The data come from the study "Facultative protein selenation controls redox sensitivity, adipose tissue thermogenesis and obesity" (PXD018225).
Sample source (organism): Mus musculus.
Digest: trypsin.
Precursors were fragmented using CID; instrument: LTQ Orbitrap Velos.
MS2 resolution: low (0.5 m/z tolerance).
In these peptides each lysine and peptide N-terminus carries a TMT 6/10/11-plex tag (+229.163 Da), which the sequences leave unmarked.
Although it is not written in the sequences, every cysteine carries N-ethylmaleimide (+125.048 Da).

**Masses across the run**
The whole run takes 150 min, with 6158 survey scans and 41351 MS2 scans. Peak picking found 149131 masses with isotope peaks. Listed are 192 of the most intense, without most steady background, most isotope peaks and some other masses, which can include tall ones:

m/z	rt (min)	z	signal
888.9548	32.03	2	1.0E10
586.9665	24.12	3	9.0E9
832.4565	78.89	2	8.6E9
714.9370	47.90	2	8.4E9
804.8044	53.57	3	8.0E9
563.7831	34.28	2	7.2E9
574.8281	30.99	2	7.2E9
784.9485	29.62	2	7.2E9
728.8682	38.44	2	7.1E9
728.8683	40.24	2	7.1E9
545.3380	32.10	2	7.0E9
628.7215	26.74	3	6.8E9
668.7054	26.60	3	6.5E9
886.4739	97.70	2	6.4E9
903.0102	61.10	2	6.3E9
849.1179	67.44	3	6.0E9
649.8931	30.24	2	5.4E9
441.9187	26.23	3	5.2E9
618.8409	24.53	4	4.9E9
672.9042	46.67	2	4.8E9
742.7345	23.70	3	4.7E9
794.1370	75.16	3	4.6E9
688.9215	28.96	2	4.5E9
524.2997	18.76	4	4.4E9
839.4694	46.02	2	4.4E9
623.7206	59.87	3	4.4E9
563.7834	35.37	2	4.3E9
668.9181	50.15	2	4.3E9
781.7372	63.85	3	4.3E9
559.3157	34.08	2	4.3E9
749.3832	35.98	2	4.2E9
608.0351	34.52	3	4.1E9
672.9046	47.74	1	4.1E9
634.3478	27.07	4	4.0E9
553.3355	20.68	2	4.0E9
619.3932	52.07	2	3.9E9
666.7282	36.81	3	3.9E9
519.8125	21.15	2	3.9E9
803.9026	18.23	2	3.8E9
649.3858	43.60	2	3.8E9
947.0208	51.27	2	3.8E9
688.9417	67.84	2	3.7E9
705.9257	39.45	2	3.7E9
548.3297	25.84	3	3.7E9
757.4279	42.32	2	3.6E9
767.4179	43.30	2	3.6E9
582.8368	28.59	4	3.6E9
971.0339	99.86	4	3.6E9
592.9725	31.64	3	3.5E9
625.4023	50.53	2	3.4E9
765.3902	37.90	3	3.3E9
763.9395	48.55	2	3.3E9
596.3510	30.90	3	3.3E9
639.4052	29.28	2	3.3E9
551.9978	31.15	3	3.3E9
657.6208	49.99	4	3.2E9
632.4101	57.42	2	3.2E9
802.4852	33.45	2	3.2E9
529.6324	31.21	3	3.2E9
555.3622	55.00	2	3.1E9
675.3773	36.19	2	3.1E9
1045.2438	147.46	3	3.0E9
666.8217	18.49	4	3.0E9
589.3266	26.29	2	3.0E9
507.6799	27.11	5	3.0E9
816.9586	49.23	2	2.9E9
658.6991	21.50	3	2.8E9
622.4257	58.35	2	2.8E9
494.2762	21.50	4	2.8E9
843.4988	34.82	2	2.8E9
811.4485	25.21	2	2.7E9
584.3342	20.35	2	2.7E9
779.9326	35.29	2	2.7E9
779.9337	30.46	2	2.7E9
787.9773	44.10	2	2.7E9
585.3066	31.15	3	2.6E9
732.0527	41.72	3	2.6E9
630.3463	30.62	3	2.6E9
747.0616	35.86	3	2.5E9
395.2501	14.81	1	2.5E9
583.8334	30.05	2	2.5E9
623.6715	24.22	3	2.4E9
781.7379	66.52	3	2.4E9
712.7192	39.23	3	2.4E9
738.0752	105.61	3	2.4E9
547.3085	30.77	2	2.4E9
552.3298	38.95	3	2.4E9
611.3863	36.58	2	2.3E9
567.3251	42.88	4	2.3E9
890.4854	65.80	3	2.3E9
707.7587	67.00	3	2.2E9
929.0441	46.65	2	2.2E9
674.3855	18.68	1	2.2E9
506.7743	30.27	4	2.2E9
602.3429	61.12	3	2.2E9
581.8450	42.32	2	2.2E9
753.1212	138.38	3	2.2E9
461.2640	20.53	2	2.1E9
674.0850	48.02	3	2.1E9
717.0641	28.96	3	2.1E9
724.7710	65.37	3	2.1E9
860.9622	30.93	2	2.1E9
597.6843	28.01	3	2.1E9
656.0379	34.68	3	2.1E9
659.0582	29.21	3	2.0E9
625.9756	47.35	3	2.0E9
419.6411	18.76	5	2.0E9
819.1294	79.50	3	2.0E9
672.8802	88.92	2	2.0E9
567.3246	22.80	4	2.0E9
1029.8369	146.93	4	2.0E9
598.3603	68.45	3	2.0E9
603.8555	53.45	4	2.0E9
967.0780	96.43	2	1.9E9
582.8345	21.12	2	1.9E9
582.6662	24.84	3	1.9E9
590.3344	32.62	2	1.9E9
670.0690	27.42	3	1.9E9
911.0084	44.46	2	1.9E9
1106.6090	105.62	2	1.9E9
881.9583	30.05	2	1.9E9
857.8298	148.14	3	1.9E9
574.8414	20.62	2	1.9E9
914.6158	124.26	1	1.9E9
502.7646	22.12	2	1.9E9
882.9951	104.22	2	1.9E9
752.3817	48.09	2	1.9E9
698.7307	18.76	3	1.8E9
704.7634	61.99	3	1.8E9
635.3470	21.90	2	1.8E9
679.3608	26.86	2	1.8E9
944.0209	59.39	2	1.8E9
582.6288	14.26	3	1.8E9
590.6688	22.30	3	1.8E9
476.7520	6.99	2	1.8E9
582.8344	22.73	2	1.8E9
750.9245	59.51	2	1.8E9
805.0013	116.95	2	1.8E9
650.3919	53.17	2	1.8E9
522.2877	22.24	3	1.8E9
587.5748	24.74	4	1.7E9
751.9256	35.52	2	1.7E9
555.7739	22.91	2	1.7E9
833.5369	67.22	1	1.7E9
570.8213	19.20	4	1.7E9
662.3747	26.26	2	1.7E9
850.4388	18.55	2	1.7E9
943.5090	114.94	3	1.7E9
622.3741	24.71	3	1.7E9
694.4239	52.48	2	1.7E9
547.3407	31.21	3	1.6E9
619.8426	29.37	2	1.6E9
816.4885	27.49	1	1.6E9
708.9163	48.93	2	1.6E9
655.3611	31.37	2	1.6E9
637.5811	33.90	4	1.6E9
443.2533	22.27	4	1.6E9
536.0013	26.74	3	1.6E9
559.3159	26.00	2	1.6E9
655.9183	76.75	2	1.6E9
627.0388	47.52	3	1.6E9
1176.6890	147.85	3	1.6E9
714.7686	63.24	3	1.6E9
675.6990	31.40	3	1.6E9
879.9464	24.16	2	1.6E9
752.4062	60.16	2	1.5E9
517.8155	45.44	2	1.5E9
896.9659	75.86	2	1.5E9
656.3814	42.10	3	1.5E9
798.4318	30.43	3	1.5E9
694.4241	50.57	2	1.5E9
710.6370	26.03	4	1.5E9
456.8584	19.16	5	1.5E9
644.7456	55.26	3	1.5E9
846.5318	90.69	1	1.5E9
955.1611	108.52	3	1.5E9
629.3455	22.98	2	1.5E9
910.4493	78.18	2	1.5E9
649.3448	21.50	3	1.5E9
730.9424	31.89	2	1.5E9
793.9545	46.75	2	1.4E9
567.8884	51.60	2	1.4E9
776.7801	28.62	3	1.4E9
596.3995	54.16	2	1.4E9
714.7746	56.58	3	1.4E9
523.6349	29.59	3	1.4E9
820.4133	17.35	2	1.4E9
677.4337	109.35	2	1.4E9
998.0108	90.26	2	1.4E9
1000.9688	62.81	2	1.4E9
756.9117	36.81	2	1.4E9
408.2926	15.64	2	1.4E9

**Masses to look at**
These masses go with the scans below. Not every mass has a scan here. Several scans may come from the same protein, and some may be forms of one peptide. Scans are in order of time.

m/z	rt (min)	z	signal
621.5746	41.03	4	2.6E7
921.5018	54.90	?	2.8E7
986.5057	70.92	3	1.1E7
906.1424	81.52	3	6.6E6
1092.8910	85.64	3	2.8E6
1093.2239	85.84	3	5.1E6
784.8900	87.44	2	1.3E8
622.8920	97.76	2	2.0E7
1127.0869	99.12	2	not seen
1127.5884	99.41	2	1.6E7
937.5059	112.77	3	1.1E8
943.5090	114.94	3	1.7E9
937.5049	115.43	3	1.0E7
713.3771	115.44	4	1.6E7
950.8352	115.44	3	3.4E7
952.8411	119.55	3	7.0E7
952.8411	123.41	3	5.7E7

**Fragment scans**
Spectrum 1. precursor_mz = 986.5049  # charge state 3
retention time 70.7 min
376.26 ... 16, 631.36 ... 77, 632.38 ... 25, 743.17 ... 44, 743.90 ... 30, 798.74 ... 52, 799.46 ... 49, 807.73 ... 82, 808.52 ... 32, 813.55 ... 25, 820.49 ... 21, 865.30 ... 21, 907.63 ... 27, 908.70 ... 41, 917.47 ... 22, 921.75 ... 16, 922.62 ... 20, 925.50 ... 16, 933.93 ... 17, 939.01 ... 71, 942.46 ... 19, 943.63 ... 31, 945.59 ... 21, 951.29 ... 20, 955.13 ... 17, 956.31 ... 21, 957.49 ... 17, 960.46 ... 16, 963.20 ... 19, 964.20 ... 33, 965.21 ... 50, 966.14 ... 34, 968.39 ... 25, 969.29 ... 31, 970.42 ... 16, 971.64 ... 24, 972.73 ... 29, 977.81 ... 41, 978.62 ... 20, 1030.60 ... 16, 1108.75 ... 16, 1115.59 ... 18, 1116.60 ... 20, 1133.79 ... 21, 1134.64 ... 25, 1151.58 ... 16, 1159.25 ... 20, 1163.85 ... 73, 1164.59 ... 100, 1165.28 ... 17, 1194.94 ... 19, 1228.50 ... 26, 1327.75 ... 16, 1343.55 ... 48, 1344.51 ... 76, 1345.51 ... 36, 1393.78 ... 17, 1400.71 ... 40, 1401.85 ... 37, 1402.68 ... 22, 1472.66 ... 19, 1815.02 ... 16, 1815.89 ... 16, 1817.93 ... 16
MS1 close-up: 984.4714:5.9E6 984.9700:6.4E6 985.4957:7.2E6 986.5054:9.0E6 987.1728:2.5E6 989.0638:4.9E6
Peptide call: GEWCGVELDEPLGKNDGAVAGTR as its M+1 isotope
Certainty: possible, 60%
Also possible: none of these - possible, 40%
From: CAP-Gly domain-containing linker protein 1 (Clip1, Q922J3) (or a close relative), if the peptide is right
Labelled peaks: 631.36: y_7, 632.38: y_7 iso1, 743.17: y_13 2+, 807.73: y_14 2+, 865.30: y_15 2+, 921.75: y_16 2+, 968.39: b_6-H2O, 1115.59: b_7, 1163.85: b_16 2+, 1228.50: b_8, 1343.55: b_9, 1472.66: b_10

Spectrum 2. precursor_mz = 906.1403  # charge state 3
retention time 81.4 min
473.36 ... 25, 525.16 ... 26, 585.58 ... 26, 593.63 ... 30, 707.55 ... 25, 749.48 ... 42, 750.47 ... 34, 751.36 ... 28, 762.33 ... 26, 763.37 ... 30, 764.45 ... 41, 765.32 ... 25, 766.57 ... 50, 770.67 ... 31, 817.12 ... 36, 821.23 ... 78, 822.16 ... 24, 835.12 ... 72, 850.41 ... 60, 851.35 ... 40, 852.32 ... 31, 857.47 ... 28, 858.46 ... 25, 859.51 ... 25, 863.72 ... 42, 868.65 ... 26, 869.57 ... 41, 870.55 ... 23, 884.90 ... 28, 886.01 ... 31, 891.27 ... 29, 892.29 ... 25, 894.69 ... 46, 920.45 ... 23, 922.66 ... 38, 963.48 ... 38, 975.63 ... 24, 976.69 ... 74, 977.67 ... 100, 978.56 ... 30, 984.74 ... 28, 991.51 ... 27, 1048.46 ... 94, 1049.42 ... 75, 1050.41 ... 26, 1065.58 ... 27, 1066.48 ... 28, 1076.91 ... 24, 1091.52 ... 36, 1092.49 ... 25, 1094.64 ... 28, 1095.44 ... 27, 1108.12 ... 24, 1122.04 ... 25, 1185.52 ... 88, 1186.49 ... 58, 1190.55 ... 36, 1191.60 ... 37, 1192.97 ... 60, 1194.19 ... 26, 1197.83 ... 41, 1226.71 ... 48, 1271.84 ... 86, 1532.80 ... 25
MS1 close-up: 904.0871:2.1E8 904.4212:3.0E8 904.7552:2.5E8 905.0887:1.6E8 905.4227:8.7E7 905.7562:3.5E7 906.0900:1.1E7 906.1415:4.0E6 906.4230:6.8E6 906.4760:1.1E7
Peptide call: LSFGDTLQVQNVHGAFNALGGADR
Certainty: probable, 90%
From: Endoplasmic reticulum-Golgi intermediate compartment protein 1 (Ergic1, Q9DC16)
Labelled peaks: 585.58: y_17 3+, 593.63: y_12 2+, 749.48: b_5, 766.57: b_12 2+, 835.12: b_13 2+, 850.41: b_6, 851.35: b_6 iso1, 863.72: b_14 2+, 920.45: y_9, 963.48: b_7, 975.63: y_19-H2O 2+, 984.74: y_19 2+, 991.51: y_10, 1048.46: y_11, 1049.42: y_11 iso1, 1091.52: b_8, 1092.49: b_8 iso1, 1122.04: b_19 2+, 1185.52: y_12, 1186.49: y_12 iso1, 1190.55: b_9, 1271.84: b_23 2+

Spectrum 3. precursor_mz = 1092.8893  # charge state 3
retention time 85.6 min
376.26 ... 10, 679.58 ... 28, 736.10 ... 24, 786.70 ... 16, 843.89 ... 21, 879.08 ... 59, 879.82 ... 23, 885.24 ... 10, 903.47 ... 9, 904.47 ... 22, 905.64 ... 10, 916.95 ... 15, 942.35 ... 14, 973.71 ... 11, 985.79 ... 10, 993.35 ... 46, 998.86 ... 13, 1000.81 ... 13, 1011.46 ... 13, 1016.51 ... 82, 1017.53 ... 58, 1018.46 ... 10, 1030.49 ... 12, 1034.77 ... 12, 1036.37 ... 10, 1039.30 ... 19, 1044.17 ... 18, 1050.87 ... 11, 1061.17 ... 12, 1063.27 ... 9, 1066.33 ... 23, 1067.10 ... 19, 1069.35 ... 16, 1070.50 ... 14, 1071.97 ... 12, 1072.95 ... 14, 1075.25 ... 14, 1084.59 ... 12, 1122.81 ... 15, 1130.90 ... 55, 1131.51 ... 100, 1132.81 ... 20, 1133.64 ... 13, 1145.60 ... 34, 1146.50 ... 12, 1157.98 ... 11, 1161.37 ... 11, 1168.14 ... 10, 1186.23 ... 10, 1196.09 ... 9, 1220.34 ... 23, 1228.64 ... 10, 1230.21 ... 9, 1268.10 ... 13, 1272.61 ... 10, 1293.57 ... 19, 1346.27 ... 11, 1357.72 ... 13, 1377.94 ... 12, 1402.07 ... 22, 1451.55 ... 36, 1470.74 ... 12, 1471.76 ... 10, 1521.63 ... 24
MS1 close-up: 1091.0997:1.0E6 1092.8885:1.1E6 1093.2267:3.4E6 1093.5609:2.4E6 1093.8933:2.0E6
Peptide call: AYHEQLSVAEITNACFEPANQMVK
Certainty: confident, 99%
From: Tubulin alpha-1B chain (Tuba1b, P05213) (or a close relative)
Labelled peaks: 376.26: y_1, 679.58: b_10 2+, 736.10: b_11 2+, 786.70: b_12 2+, 843.89: b_13 2+, 879.08: b_14 2+, 993.35: b_15 2+, 1016.51: y_7, 1017.53: y_7 iso1, 1131.51: b_17 2+, 1145.60: y_8, 1146.50: y_8 iso1, 1228.64: b_9, 1272.61: b_20 2+, 1357.72: b_10, 1402.07: b_22 2+, 1451.55: b_23 2+, 1470.74: b_11, 1471.76: b_11 iso1

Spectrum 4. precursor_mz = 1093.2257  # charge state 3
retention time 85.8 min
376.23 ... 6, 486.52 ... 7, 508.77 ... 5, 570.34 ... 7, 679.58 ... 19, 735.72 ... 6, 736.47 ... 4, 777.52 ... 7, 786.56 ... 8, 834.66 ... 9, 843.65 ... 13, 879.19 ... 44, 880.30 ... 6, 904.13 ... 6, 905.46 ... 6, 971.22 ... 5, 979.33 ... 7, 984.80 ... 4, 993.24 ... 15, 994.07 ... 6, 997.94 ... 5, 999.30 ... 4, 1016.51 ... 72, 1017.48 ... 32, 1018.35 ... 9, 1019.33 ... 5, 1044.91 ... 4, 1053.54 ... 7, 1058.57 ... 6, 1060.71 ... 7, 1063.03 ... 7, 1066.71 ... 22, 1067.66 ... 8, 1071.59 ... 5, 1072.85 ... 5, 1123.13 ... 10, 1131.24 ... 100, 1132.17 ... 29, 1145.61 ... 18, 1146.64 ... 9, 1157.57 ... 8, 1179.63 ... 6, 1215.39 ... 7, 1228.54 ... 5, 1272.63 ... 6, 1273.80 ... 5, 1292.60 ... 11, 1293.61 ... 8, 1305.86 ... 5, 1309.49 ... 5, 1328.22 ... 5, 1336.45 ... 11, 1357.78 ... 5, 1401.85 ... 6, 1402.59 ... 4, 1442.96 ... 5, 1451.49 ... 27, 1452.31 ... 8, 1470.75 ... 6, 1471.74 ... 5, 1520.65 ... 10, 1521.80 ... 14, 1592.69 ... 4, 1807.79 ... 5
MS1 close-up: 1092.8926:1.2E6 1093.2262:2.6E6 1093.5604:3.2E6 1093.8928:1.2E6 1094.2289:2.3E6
Peptide call: AYHEQLSVAEITNACFEPANQMVK as its M+1 isotope
Certainty: confident, 98%
From: Tubulin alpha-1B chain (Tuba1b, P05213) (or a close relative)
Labelled peaks: 376.23: y_1, 508.77: y_7 2+, 679.58: b_10 2+, 777.52: b_12-H2O 2+, 786.56: b_12 2+, 834.66: b_13-H2O 2+, 843.65: b_13 2+, 879.19: b_14 2+, 904.13: y_13 2+, 993.24: b_15 2+, 1016.51: y_7, 1017.48: y_7 iso1, 1058.57: b_7, 1060.71: y_16 2+, 1066.71: b_16 2+, 1131.24: b_17 2+, 1145.61: y_8, 1146.64: y_8 iso1, 1157.57: b_8, 1179.63: b_18 2+, 1228.54: b_9, 1292.60: y_9, 1293.61: y_9 iso1, 1336.45: b_21 2+, 1357.78: b_10, 1401.85: b_22 2+, 1451.49: b_23 2+, 1470.75: b_11, 1471.74: b_11 iso1, 1520.65: y_10

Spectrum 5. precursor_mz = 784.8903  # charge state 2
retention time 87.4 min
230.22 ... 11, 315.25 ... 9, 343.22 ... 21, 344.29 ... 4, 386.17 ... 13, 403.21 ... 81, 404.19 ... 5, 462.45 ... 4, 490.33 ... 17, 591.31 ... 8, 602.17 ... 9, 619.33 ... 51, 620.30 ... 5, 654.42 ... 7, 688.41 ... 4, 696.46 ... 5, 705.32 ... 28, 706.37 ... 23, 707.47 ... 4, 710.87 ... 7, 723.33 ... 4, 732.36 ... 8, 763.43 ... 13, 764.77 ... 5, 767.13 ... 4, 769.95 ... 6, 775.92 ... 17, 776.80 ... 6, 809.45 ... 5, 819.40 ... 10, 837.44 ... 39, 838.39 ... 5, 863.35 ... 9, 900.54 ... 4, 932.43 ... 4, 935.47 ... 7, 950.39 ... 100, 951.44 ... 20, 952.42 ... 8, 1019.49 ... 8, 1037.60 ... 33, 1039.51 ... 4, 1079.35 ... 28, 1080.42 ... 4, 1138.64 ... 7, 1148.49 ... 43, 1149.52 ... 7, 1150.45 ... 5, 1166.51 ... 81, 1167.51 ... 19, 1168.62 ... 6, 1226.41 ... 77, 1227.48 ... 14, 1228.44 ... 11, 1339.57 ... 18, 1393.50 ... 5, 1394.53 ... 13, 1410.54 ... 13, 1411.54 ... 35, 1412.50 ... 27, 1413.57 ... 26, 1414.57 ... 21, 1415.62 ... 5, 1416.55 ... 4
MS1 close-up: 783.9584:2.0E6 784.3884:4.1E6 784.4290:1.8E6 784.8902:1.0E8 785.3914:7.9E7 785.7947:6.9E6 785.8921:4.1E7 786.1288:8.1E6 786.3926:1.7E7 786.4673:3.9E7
Peptide call: LFESMLSECR
Certainty: confident, 99%
From: Signal recognition particle subunit SRP68 (Srp68, Q8BMA6)
Labelled peaks: 315.25: a_1, 343.22: b_1, 386.17: y_2-NH3, 403.21: y_2, 404.19: y_2 iso1, 462.45: a_2, 490.33: b_2, 591.31: a_3, 602.17: y_4-NH3, 619.33: b_3 or y_4, 688.41: b_4-H2O, 732.36: y_5, 775.92: precursor-H2O 2+, 809.45: a_5, 819.40: b_5-H2O, 837.44: b_5, 838.39: b_5 iso1, 863.35: y_6, 950.39: y_7, 951.44: y_7 iso1, 1019.49: b_7-H2O, 1037.60: b_7, 1079.35: y_8, 1080.42: y_8 iso1, 1138.64: a_8, 1148.49: b_8-H2O, 1149.52: b_8-H2O iso1, 1166.51: b_8, 1167.51: b_8 iso1, 1226.41: y_9, 1227.48: y_9 iso1, 1394.53: b_9

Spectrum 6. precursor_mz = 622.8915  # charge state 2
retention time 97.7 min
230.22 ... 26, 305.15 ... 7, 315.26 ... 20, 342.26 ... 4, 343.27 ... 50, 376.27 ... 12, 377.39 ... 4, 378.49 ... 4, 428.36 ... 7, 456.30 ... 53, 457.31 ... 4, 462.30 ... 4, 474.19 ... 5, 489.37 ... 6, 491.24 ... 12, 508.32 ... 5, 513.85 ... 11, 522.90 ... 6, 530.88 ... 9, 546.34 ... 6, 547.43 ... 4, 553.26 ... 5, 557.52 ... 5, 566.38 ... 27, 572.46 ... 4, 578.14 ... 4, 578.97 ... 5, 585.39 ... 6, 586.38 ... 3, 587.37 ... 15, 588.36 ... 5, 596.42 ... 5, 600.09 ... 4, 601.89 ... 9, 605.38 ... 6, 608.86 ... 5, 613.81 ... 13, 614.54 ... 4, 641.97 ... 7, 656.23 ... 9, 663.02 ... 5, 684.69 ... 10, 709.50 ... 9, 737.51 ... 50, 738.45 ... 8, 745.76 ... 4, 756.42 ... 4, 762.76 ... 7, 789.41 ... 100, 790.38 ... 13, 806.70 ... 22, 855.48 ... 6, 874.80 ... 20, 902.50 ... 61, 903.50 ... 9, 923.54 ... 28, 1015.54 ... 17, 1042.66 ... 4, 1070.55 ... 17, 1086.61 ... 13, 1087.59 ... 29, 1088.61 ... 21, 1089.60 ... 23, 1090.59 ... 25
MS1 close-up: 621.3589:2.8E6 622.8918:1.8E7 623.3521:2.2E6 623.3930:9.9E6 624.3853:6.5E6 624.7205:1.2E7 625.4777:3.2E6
Peptide call: IIPAIWFR
Certainty: probable, 85%
Also possible: none of these - unlikely, 15%
From: Endoplasmic reticulum-Golgi intermediate compartment protein 1 (Ergic1, Q9DC16)
Labelled peaks: 305.15: y_2-NH3, 315.26: a_1, 343.27: b_1, 428.36: a_2, 456.30: b_2, 457.31: b_2 iso1, 491.24: y_3-NH3, 508.32: y_3, 553.26: b_3, 596.42: a_4, 613.81: precursor-H2O 2+, 709.50: a_5, 737.51: b_5, 738.45: b_5 iso1, 789.41: y_6, 790.38: y_6 iso1, 902.50: y_7, 903.50: y_7 iso1, 923.54: b_6, 1042.66: a_7, 1070.55: b_7

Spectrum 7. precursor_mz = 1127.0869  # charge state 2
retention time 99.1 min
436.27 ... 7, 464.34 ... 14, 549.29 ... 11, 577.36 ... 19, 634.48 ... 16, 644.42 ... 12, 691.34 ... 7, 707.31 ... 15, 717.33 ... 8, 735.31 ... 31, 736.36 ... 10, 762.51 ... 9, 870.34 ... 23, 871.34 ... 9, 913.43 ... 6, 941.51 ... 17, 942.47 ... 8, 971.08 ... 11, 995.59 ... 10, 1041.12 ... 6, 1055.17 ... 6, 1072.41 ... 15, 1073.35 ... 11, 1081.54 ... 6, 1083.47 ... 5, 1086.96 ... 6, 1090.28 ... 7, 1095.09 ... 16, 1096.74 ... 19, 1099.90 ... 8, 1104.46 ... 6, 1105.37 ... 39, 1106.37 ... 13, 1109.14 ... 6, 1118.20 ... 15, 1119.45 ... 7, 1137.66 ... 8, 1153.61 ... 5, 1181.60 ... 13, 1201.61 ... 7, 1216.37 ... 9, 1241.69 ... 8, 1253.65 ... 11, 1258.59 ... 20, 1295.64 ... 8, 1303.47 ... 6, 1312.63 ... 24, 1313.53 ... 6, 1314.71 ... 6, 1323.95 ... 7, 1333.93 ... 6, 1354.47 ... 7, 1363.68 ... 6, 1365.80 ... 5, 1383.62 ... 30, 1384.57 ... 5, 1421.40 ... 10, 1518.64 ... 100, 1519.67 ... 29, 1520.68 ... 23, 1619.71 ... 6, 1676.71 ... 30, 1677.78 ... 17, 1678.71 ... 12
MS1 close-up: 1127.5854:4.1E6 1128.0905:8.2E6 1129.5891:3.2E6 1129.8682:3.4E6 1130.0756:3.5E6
Peptide call: SFIGTPYWMAPEVAAVER
Certainty: confident, 99%
From: Mitogen-activated protein kinase kinase kinase kinase 2 (Map4k2, Q61161) (or a close relative)
Labelled peaks: 436.27: a_2, 464.34: b_2, 549.29: a_3, 577.36: b_3, 634.48: b_4, 644.42: y_6, 707.31: a_5, 717.33: b_5-H2O, 735.31: b_5, 736.36: b_5 iso1, 870.34: y_8, 871.34: y_8 iso1, 941.51: y_9, 942.47: y_9 iso1, 995.59: b_7, 1072.41: y_10, 1073.35: y_10 iso1, 1118.20: precursor-H2O 2+, 1153.61: a_8, 1181.60: b_8, 1258.59: y_11, 1312.63: b_9, 1313.53: b_9 iso1, 1365.80: b_10-H2O, 1383.62: b_10, 1384.57: b_10 iso1, 1518.64: y_13, 1519.67: y_13 iso1, 1619.71: y_14, 1676.71: y_15, 1677.78: y_15 iso1

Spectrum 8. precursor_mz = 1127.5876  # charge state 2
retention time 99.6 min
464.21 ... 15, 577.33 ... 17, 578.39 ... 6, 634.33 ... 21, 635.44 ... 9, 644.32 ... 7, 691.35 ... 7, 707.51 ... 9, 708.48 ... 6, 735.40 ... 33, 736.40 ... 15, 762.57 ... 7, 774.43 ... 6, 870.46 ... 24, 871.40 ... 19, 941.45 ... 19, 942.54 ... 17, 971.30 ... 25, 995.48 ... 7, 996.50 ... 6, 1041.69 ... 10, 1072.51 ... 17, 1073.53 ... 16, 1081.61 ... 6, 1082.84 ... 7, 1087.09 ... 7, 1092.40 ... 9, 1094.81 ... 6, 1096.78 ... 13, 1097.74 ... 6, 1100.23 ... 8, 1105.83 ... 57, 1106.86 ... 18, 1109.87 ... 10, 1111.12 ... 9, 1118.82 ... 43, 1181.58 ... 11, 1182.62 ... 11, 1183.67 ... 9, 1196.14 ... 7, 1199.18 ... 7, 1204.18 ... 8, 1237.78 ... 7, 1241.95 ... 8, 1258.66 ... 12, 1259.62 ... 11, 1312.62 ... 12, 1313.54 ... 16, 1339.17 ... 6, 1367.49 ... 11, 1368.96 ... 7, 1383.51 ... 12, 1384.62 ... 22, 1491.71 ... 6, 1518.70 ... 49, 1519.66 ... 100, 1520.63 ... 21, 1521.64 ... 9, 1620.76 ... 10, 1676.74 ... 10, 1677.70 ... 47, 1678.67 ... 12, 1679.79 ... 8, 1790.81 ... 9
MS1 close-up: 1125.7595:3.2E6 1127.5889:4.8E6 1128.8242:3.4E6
Peptide call: SFIGTPYWMAPEVAAVER as its M+1 isotope
Certainty: confident, 99%
From: Mitogen-activated protein kinase kinase kinase kinase 2 (Map4k2, Q61161) (or a close relative)
Labelled peaks: 464.21: b_2, 577.33: b_3, 578.39: b_3 iso1, 634.33: b_4, 635.44: b_4 iso1, 644.32: y_6, 735.40: b_5, 736.40: b_5 iso1, 870.46: y_8, 941.45: y_9, 995.48: b_7, 1072.51: y_10, 1181.58: b_8, 1258.66: y_11, 1259.62: y_11 iso1, 1312.62: b_9, 1383.51: b_10, 1518.70: y_13, 1676.74: y_15

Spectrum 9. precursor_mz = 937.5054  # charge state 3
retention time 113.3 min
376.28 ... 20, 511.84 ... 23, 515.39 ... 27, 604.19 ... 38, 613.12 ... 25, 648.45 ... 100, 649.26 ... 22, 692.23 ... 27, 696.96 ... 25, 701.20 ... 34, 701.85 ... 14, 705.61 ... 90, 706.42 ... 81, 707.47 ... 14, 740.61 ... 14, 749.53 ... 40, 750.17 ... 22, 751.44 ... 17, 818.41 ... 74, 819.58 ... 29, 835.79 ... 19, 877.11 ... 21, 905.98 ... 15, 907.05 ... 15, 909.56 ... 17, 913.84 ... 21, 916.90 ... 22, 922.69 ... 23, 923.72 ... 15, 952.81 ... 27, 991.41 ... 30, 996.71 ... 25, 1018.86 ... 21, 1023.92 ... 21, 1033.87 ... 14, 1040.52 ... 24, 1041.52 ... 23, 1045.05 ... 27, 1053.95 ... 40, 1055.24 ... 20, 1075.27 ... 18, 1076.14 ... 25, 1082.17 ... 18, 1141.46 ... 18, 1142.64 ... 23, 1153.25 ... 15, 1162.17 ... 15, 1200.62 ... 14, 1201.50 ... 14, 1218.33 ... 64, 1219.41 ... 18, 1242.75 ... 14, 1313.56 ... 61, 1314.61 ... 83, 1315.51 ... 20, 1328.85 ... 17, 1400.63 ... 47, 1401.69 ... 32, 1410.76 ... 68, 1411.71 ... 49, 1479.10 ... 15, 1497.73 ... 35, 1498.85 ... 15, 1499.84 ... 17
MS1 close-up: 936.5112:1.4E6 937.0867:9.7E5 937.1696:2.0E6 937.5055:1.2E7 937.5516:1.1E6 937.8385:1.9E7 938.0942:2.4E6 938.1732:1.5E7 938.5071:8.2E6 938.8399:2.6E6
Peptide call: GEVPCTVTTASPLDD(-18.01)AVLSELK
Certainty: possible, 40%
Also possible: GEVPCTVTTASPLD(-18.01)DAVLSELK - possible, 40%; none of these - unlikely, 20%
The fragments leave the site open.
From: ATP synthase peripheral stalk subunit OSCP, mitochondrial (Atp5po, Q9DB20)
Labelled peaks for the leading candidate: 376.28: y_1, 515.39: b_3, 696.96: y_11-H2O 2+, 701.20: b_11 2+, 705.61: y_11 2+ or y_4, 749.53: y_12 2+ or b_12 2+, 818.41: y_5, 819.58: y_5 iso1, 835.79: y_14 2+, 877.11: y_15-H2O 2+, 1040.52: b_7, 1053.95: b_18 2+, 1141.46: b_8, 1200.62: y_9, 1218.33: b_21 2+, 1313.56: b_10, 1400.63: b_11, 1401.69: b_11 iso1, 1410.76: y_11, 1411.71: y_11 iso1, 1497.73: b_12 or y_12

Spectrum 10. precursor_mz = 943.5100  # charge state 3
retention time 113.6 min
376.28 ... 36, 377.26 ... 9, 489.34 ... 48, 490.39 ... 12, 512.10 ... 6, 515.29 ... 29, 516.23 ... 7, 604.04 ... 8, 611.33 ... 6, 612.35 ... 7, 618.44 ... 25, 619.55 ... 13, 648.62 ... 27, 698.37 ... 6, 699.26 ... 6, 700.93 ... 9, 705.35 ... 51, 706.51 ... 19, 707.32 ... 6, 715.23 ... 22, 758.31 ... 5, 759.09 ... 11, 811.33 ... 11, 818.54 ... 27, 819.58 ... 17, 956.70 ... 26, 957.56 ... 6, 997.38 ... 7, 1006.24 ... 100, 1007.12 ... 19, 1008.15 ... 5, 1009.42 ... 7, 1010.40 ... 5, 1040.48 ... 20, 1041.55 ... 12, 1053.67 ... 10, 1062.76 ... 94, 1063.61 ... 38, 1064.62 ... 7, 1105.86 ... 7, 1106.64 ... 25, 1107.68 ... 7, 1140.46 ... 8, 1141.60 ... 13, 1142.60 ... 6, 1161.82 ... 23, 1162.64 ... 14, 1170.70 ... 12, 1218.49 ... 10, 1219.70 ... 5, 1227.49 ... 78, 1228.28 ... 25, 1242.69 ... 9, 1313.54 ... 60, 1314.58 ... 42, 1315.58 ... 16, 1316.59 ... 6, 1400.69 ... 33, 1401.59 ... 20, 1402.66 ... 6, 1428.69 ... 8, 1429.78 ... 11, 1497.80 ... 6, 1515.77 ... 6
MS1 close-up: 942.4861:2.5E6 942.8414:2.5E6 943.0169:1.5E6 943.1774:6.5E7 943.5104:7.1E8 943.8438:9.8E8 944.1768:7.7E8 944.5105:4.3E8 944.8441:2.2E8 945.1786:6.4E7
Peptide call: GEVPCTVTTASPLDDAVLSELK
Certainty: confident, 99%
From: ATP synthase peripheral stalk subunit OSCP, mitochondrial (Atp5po, Q9DB20)
Labelled peaks: 376.28: y_1, 377.26: y_1 iso1, 489.34: y_2, 490.39: y_2 iso1, 515.29: b_3, 516.23: b_3 iso1, 612.35: b_4, 618.44: y_3, 619.55: y_3 iso1, 700.93: b_11 2+, 705.35: y_4, 706.51: y_4 iso1, 715.23: y_11 2+, 758.31: y_12 2+, 818.54: y_5, 819.58: y_5 iso1, 956.70: b_16 2+, 1006.24: b_17 2+, 1040.48: b_7, 1041.55: b_7 iso1, 1053.67: b_18-H2O 2+, 1062.76: b_18 2+, 1141.60: b_8, 1142.60: b_8 iso1, 1161.82: b_20-H2O 2+, 1170.70: b_20 2+, 1227.49: b_21 2+, 1242.69: b_9, 1313.54: b_10, 1314.58: b_10 iso1, 1400.69: b_11, 1401.59: b_11 iso1, 1428.69: y_11, 1515.77: y_12

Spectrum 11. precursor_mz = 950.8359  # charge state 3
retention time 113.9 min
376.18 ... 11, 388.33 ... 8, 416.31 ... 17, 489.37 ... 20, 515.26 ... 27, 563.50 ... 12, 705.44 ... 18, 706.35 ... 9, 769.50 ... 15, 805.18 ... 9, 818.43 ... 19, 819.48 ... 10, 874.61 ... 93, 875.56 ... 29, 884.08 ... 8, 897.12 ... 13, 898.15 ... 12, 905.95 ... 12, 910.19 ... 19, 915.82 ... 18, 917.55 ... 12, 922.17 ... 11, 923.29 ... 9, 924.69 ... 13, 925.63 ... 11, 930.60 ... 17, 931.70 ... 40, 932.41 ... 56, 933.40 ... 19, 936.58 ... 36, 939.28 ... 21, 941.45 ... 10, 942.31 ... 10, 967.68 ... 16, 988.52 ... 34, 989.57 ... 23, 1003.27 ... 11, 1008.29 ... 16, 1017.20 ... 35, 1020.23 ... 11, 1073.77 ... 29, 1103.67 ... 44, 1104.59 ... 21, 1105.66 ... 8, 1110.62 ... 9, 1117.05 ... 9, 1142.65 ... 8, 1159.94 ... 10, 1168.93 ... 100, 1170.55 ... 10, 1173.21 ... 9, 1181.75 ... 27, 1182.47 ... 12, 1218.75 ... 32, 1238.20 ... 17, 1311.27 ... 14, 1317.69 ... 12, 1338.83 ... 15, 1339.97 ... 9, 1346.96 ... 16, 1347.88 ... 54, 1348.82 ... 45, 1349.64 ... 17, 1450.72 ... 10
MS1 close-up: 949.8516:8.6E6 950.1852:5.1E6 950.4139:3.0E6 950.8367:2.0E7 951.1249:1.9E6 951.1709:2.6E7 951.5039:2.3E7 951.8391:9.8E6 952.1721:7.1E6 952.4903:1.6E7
Against scan 10, the neutral mass is about 21.98 Da heavier. Recurring here: scan 10's b_3, y_1, y_2, y_4 and y_5. Shifted by that mass, divided by the ion's charge: scan 10's b_16 2+ to 967.68, b_17 2+ to 1017.20, b_18 2+ to 1073.77, b_20 2+ to 1181.75, b_21 2+ to 1238.20.
Peptide call: GEVPCTVTTASPLDDAVLSELK + a sodium ion in place of a proton (+21.982 Da) (site open)
Certainty: probable, 90%
From: ATP synthase peripheral stalk subunit OSCP, mitochondrial (Atp5po, Q9DB20)
Labelled peaks: 376.18: y_1, 416.31: b_2, 489.37: y_2, 515.26: b_3, 705.44: y_4, 706.35: y_4 iso1, 769.50: y_12 2+, 805.18: y_13 2+, 818.43: y_5, 819.48: y_5 iso1, 874.61: b_14 2+, 897.12: y_15-H2O 2+, 905.95: y_15 2+, 917.55: y_6, 932.41: b_15 2+, 941.45: b_6, 967.68: b_16 2+, 988.52: y_7, 989.57: y_7 iso1, 1017.20: b_17 2+, 1073.77: b_18 2+, 1103.67: y_8, 1104.59: y_8 iso1, 1117.05: b_19 2+, 1168.93: y_19 2+, 1181.75: b_20 2+, 1238.20: b_21 2+, 1450.72: y_11

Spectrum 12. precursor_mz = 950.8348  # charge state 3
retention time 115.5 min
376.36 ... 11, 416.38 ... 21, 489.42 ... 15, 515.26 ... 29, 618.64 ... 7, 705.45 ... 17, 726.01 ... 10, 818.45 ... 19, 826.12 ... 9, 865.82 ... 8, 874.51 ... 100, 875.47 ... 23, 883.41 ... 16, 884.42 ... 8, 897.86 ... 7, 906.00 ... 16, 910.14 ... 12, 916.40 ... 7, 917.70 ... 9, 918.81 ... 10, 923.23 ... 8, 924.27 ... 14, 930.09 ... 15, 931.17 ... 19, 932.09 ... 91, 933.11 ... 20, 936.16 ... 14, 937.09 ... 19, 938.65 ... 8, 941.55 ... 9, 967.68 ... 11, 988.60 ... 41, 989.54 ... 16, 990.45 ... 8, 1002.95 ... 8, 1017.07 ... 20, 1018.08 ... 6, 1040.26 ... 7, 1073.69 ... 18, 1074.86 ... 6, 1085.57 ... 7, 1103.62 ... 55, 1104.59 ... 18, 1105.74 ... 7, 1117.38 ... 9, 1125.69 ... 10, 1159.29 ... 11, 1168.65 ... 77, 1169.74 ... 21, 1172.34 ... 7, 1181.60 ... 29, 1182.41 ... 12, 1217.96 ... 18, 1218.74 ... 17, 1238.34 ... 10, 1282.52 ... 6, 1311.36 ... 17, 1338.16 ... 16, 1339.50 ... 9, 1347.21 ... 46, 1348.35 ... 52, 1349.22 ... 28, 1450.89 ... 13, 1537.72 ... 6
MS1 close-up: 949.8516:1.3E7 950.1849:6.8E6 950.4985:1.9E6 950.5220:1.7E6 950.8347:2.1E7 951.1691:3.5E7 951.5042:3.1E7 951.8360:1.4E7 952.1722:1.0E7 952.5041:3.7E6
Same precursor as scan 11, but 2 min later. Shared peaks include scan 11's y_4, y_5, y_6, y_7, y_8, y_11, y_15 2+ and y_19 2+.
Peptide call: GEVPCTVTTASPLDDAVLSELK, carrying a sodium ion in place of a proton (+21.982 Da) at an undetermined site
Certainty: probable, 90%
From: ATP synthase peripheral stalk subunit OSCP, mitochondrial (Atp5po, Q9DB20)
Labelled peaks: 376.36: y_1, 489.42: y_2, 515.26: b_3, 705.45: y_4, 726.01: y_11 2+, 818.45: y_5, 874.51: b_14 2+, 906.00: y_15 2+, 917.70: y_6, 932.09: b_15 2+, 941.55: b_6, 967.68: b_16 2+, 988.60: y_7, 989.54: y_7 iso1, 1017.07: b_17 2+, 1073.69: b_18 2+, 1085.57: y_8-H2O, 1103.62: y_8, 1104.59: y_8 iso1, 1117.38: b_19 2+, 1168.65: y_19 2+, 1181.60: b_20 2+, 1217.96: y_20 2+, 1238.34: b_21 2+, 1282.52: y_21 2+, 1450.89: y_11, 1537.72: y_12

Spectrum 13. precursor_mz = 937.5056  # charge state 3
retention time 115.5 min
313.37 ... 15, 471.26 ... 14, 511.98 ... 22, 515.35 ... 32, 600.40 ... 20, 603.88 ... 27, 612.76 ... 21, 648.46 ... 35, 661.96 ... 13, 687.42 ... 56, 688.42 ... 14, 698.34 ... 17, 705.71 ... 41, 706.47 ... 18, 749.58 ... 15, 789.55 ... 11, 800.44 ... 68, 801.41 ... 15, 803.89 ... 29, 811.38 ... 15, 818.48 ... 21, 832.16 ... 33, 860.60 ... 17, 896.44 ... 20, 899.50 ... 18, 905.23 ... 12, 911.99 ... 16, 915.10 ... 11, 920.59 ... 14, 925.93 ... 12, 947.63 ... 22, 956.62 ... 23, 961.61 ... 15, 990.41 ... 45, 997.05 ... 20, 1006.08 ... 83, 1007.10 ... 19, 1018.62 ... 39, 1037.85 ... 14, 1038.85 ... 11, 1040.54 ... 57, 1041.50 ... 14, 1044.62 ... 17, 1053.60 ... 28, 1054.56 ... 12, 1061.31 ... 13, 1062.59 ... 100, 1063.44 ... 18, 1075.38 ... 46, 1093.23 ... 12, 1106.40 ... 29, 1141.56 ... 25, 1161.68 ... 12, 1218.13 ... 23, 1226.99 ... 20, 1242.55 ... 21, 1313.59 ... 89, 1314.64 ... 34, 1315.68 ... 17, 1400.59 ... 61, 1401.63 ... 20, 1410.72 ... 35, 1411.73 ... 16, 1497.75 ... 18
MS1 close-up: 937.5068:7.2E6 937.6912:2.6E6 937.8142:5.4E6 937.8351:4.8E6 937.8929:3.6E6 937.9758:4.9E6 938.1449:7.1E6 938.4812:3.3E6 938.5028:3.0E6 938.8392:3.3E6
Against scan 10, this peptide measures about 18.01 Da lighter. Recurring here: that scan's b_3, b_7, b_8, b_9, b_11, b_16 2+, b_17 2+ and b_18 2+. Shifted by that mass, divided by the ion's charge: that scan's b_20 2+ to 1161.68, b_21 2+ to 1218.13, y_3 to 600.40, y_4 to 687.42, y_5 to 800.44.
Peptide call: GEVPCTVTTASPLDDAVLSE(-18.01)LK
Certainty: probable, 85%
Also possible: none of these - unlikely, 15%
From: ATP synthase peripheral stalk subunit OSCP, mitochondrial (Atp5po, Q9DB20)
Labelled peaks: 471.26: y_2-H2O or b_6 2+, 515.35: b_3, 600.40: y_3, 687.42: y_4, 688.42: y_4 iso1, 705.71: y_11 2+, 749.58: y_12 2+ or b_12 2+, 800.44: y_5, 801.41: y_5 iso1, 899.50: y_6, 911.99: b_15-H2O 2+, 947.63: b_16-H2O 2+, 956.62: b_16 2+, 997.05: b_17-H2O 2+, 1006.08: b_17 2+, 1040.54: b_7, 1041.50: b_7 iso1, 1053.60: b_18-H2O 2+, 1062.59: b_18 2+, 1141.56: b_8, 1161.68: b_20 2+, 1218.13: b_21 2+, 1242.55: b_9, 1313.59: b_10 or y_10, 1400.59: b_11, 1401.63: b_11 iso1, 1410.72: y_11, 1411.73: y_11 iso1, 1497.75: y_12 or b_12

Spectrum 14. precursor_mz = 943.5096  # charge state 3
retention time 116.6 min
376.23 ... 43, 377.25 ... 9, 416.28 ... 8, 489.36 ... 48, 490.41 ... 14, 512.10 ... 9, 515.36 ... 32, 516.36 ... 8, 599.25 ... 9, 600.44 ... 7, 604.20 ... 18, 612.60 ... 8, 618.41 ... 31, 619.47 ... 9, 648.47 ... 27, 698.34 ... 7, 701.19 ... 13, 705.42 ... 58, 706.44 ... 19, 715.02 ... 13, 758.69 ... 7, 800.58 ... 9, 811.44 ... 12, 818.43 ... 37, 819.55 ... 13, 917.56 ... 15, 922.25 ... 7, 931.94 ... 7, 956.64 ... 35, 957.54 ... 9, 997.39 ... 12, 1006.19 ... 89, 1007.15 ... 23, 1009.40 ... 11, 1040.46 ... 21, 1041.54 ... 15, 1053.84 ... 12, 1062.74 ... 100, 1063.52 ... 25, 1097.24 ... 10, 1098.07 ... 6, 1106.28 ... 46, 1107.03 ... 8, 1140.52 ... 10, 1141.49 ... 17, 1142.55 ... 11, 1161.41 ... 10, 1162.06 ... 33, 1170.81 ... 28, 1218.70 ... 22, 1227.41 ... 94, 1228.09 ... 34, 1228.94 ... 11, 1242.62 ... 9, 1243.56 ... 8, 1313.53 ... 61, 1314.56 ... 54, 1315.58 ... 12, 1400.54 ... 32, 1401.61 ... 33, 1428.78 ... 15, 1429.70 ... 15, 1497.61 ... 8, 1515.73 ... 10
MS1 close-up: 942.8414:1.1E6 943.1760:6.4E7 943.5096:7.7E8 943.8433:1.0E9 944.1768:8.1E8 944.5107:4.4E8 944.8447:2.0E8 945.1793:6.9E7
The same precursor as scan 10, but 3 min later. Shared peaks include scan 10's y_2, y_3, y_4, y_5, y_11, y_11 2+, y_12 and y_12 2+.
Peptide call: GEVPCTVTTASPLDDAVLSELK
Certainty: confident, 99%
From: ATP synthase peripheral stalk subunit OSCP, mitochondrial (Atp5po, Q9DB20)
Labelled peaks: 376.23: y_1, 377.25: y_1 iso1, 416.28: b_2, 489.36: y_2, 490.41: y_2 iso1, 515.36: b_3, 516.36: b_3 iso1, 618.41: y_3, 619.47: y_3 iso1, 701.19: b_11 2+, 705.42: y_4, 706.44: y_4 iso1, 715.02: y_11 2+, 758.69: y_12 2+, 818.43: y_5, 819.55: y_5 iso1, 917.56: y_6, 956.64: b_16 2+, 1006.19: b_17 2+, 1040.46: b_7, 1041.54: b_7 iso1, 1062.74: b_18 2+, 1097.24: b_19-H2O 2+, 1106.28: b_19 2+, 1141.49: b_8, 1142.55: b_8 iso1, 1170.81: b_20 2+, 1218.70: y_9, 1227.41: b_21 2+, 1242.62: b_9, 1243.56: b_9 iso1, 1313.53: b_10, 1314.56: b_10 iso1, 1400.54: b_11, 1401.61: b_11 iso1, 1428.78: y_11, 1429.70: y_11 iso1, 1497.61: b_12, 1515.73: y_12

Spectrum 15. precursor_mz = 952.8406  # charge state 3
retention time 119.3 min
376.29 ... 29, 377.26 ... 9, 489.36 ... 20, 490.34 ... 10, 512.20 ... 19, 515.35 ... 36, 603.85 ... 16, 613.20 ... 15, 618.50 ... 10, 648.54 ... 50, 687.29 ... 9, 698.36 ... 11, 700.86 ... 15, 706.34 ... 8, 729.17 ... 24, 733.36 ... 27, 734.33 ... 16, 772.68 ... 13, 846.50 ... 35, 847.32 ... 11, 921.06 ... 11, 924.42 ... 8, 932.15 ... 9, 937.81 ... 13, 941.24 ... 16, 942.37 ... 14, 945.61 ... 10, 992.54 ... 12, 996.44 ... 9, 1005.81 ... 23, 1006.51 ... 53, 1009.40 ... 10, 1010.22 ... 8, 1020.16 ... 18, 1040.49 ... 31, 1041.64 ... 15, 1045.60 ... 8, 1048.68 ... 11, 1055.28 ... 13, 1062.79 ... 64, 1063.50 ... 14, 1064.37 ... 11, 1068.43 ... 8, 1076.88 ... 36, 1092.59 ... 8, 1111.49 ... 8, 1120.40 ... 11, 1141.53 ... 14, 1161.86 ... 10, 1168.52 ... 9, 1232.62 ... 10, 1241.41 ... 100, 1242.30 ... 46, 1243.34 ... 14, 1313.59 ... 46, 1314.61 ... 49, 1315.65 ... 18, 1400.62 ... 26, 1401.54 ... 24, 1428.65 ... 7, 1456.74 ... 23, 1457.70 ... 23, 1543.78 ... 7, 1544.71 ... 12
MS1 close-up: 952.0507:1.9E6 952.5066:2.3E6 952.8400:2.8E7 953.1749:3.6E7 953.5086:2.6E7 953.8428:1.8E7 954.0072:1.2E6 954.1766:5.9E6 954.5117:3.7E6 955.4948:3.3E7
Against scan 10, the neutral mass is about 27.99 Da heavier. The peaks in common include that scan's b_10, b_11, b_11 2+, b_17 2+, b_18 2+, y_1, y_2 and y_3. Shifted by that mass, divided by the ion's charge: that scan's b_21 2+ to 1241.41, y_4 to 733.36, y_5 to 846.50, y_11 to 1456.74, y_11 2+ to 729.17.
Peptide call: GEVPCTVTTASPLDDAVLS(+27.99)ELK
Certainty: probable, 90%
From: ATP synthase peripheral stalk subunit OSCP, mitochondrial (Atp5po, Q9DB20)
Labelled peaks: 376.29: y_1, 377.26: y_1 iso1, 489.36: y_2, 515.35: b_3, 618.50: y_3, 700.86: b_11 2+, 729.17: y_11 2+, 733.36: y_4, 734.33: y_4 iso1, 772.68: y_12 2+, 846.50: y_5, 847.32: y_5 iso1, 921.06: b_15 2+, 945.61: y_6, 1005.81: b_17 2+, 1009.40: y_17 2+, 1040.49: b_7, 1041.64: b_7 iso1, 1062.79: b_18 2+, 1141.53: b_8, 1241.41: b_21 2+, 1313.59: b_10, 1400.62: b_11, 1401.54: b_11 iso1, 1456.74: y_11, 1457.70: y_11 iso1, 1543.78: y_12

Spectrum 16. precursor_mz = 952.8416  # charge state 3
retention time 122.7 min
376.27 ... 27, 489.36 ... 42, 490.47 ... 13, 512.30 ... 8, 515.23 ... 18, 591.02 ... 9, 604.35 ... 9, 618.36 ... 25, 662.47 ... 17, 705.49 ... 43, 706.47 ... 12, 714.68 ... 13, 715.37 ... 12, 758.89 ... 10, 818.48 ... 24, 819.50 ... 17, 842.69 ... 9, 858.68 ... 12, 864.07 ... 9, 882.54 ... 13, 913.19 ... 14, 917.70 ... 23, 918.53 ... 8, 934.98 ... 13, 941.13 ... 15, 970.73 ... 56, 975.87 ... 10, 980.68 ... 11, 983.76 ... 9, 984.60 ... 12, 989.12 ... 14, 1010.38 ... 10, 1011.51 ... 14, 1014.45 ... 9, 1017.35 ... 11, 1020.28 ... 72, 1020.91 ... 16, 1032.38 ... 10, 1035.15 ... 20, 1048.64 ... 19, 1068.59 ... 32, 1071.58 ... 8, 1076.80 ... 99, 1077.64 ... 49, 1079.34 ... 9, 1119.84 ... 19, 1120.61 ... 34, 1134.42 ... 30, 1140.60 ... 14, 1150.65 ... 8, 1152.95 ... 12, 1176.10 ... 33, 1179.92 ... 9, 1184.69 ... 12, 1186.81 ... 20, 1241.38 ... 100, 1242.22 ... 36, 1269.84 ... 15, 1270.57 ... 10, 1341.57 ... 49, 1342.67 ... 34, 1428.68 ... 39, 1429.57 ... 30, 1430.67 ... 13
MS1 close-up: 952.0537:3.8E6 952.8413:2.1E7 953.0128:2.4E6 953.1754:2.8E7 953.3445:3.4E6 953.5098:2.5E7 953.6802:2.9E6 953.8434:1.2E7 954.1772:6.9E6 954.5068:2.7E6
Peptide call: GEVPCT(+27.99)VTTASPLDDAVLSELK
Certainty: unlikely, 35%
Also possible: GEVPCTVTT(+27.99)ASPLDDAVLSELK - unlikely, 25%; GEVPCTVT(+27.99)TASPLDDAVLSELK - unlikely, 15%; none of these - unlikely, 25%
The fragments leave the site open.
From: ATP synthase peripheral stalk subunit OSCP, mitochondrial (Atp5po, Q9DB20), if the peptide is right
Labelled peaks for the leading candidate: 376.27: y_1, 489.36: y_2, 490.47: y_2 iso1, 515.23: b_3, 618.36: y_3, 705.49: y_4, 706.47: y_4 iso1, 758.89: y_12 2+, 818.48: y_5, 917.70: y_6, 918.53: y_6 iso1, 934.98: b_15 2+, 970.73: b_16 2+, 1020.28: b_17 2+, 1068.59: b_7, 1076.80: b_18 2+, 1184.69: b_20 2+, 1241.38: b_21 2+, 1270.57: b_9, 1341.57: b_10, 1342.67: b_10 iso1, 1428.68: b_11 or y_11

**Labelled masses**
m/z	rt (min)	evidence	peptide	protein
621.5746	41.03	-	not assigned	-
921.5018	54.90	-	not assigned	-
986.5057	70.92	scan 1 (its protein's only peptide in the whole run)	GEWCGVELDEPLGKNDGAVAGTR as its M+1 isotope (uncertain)	Clip1 (or a close relative), if the peptide is right (rests on one peptide)
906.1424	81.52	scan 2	LSFGDTLQVQNVHGAFNALGGADR	Ergic1
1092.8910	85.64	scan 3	AYHEQLSVAEITNACFEPANQMVK	Tuba1b (or a close relative)
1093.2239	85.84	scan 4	AYHEQLSVAEITNACFEPANQMVK as its M+1 isotope	Tuba1b (or a close relative)
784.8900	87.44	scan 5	LFESMLSECR	Srp68
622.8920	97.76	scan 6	IIPAIWFR	Ergic1
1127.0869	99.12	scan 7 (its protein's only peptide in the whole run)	SFIGTPYWMAPEVAAVER	Map4k2 (or a close relative) (rests on one peptide)
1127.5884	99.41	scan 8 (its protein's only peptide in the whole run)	SFIGTPYWMAPEVAAVER as its M+1 isotope	Map4k2 (or a close relative) (rests on one peptide)
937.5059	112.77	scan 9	GEVPCTVTTASPLDD(-18.01)AVLSELK (site uncertain)	Atp5po
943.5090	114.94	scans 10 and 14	GEVPCTVTTASPLDDAVLSELK	Atp5po
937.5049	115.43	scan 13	GEVPCTVTTASPLDDAVLSE(-18.01)LK	Atp5po
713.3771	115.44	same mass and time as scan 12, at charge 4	GEVPCTVTTASPLDDAVLSELK plus a sodium ion in place of a proton (+21.982 Da), site not determined	Atp5po
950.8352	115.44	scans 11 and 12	GEVPCTVTTASPLDDAVLSELK, carrying a sodium ion in place of a proton (+21.982 Da) at an undetermined site	Atp5po
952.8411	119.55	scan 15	GEVPCTVTTASPLDDAVLS(+27.99)ELK	Atp5po
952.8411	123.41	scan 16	GEVPCT(+27.99)VTTASPLDDAVLSELK (only a guess)	Atp5po, if the peptide is right

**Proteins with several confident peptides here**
- Scans 2 and 6: 2 peptides of Endoplasmic reticulum-Golgi intermediate compartment protein 1 (Ergic1, Q9DC16). These scans cover residues 153-176 and 225-232 of its 290 residues.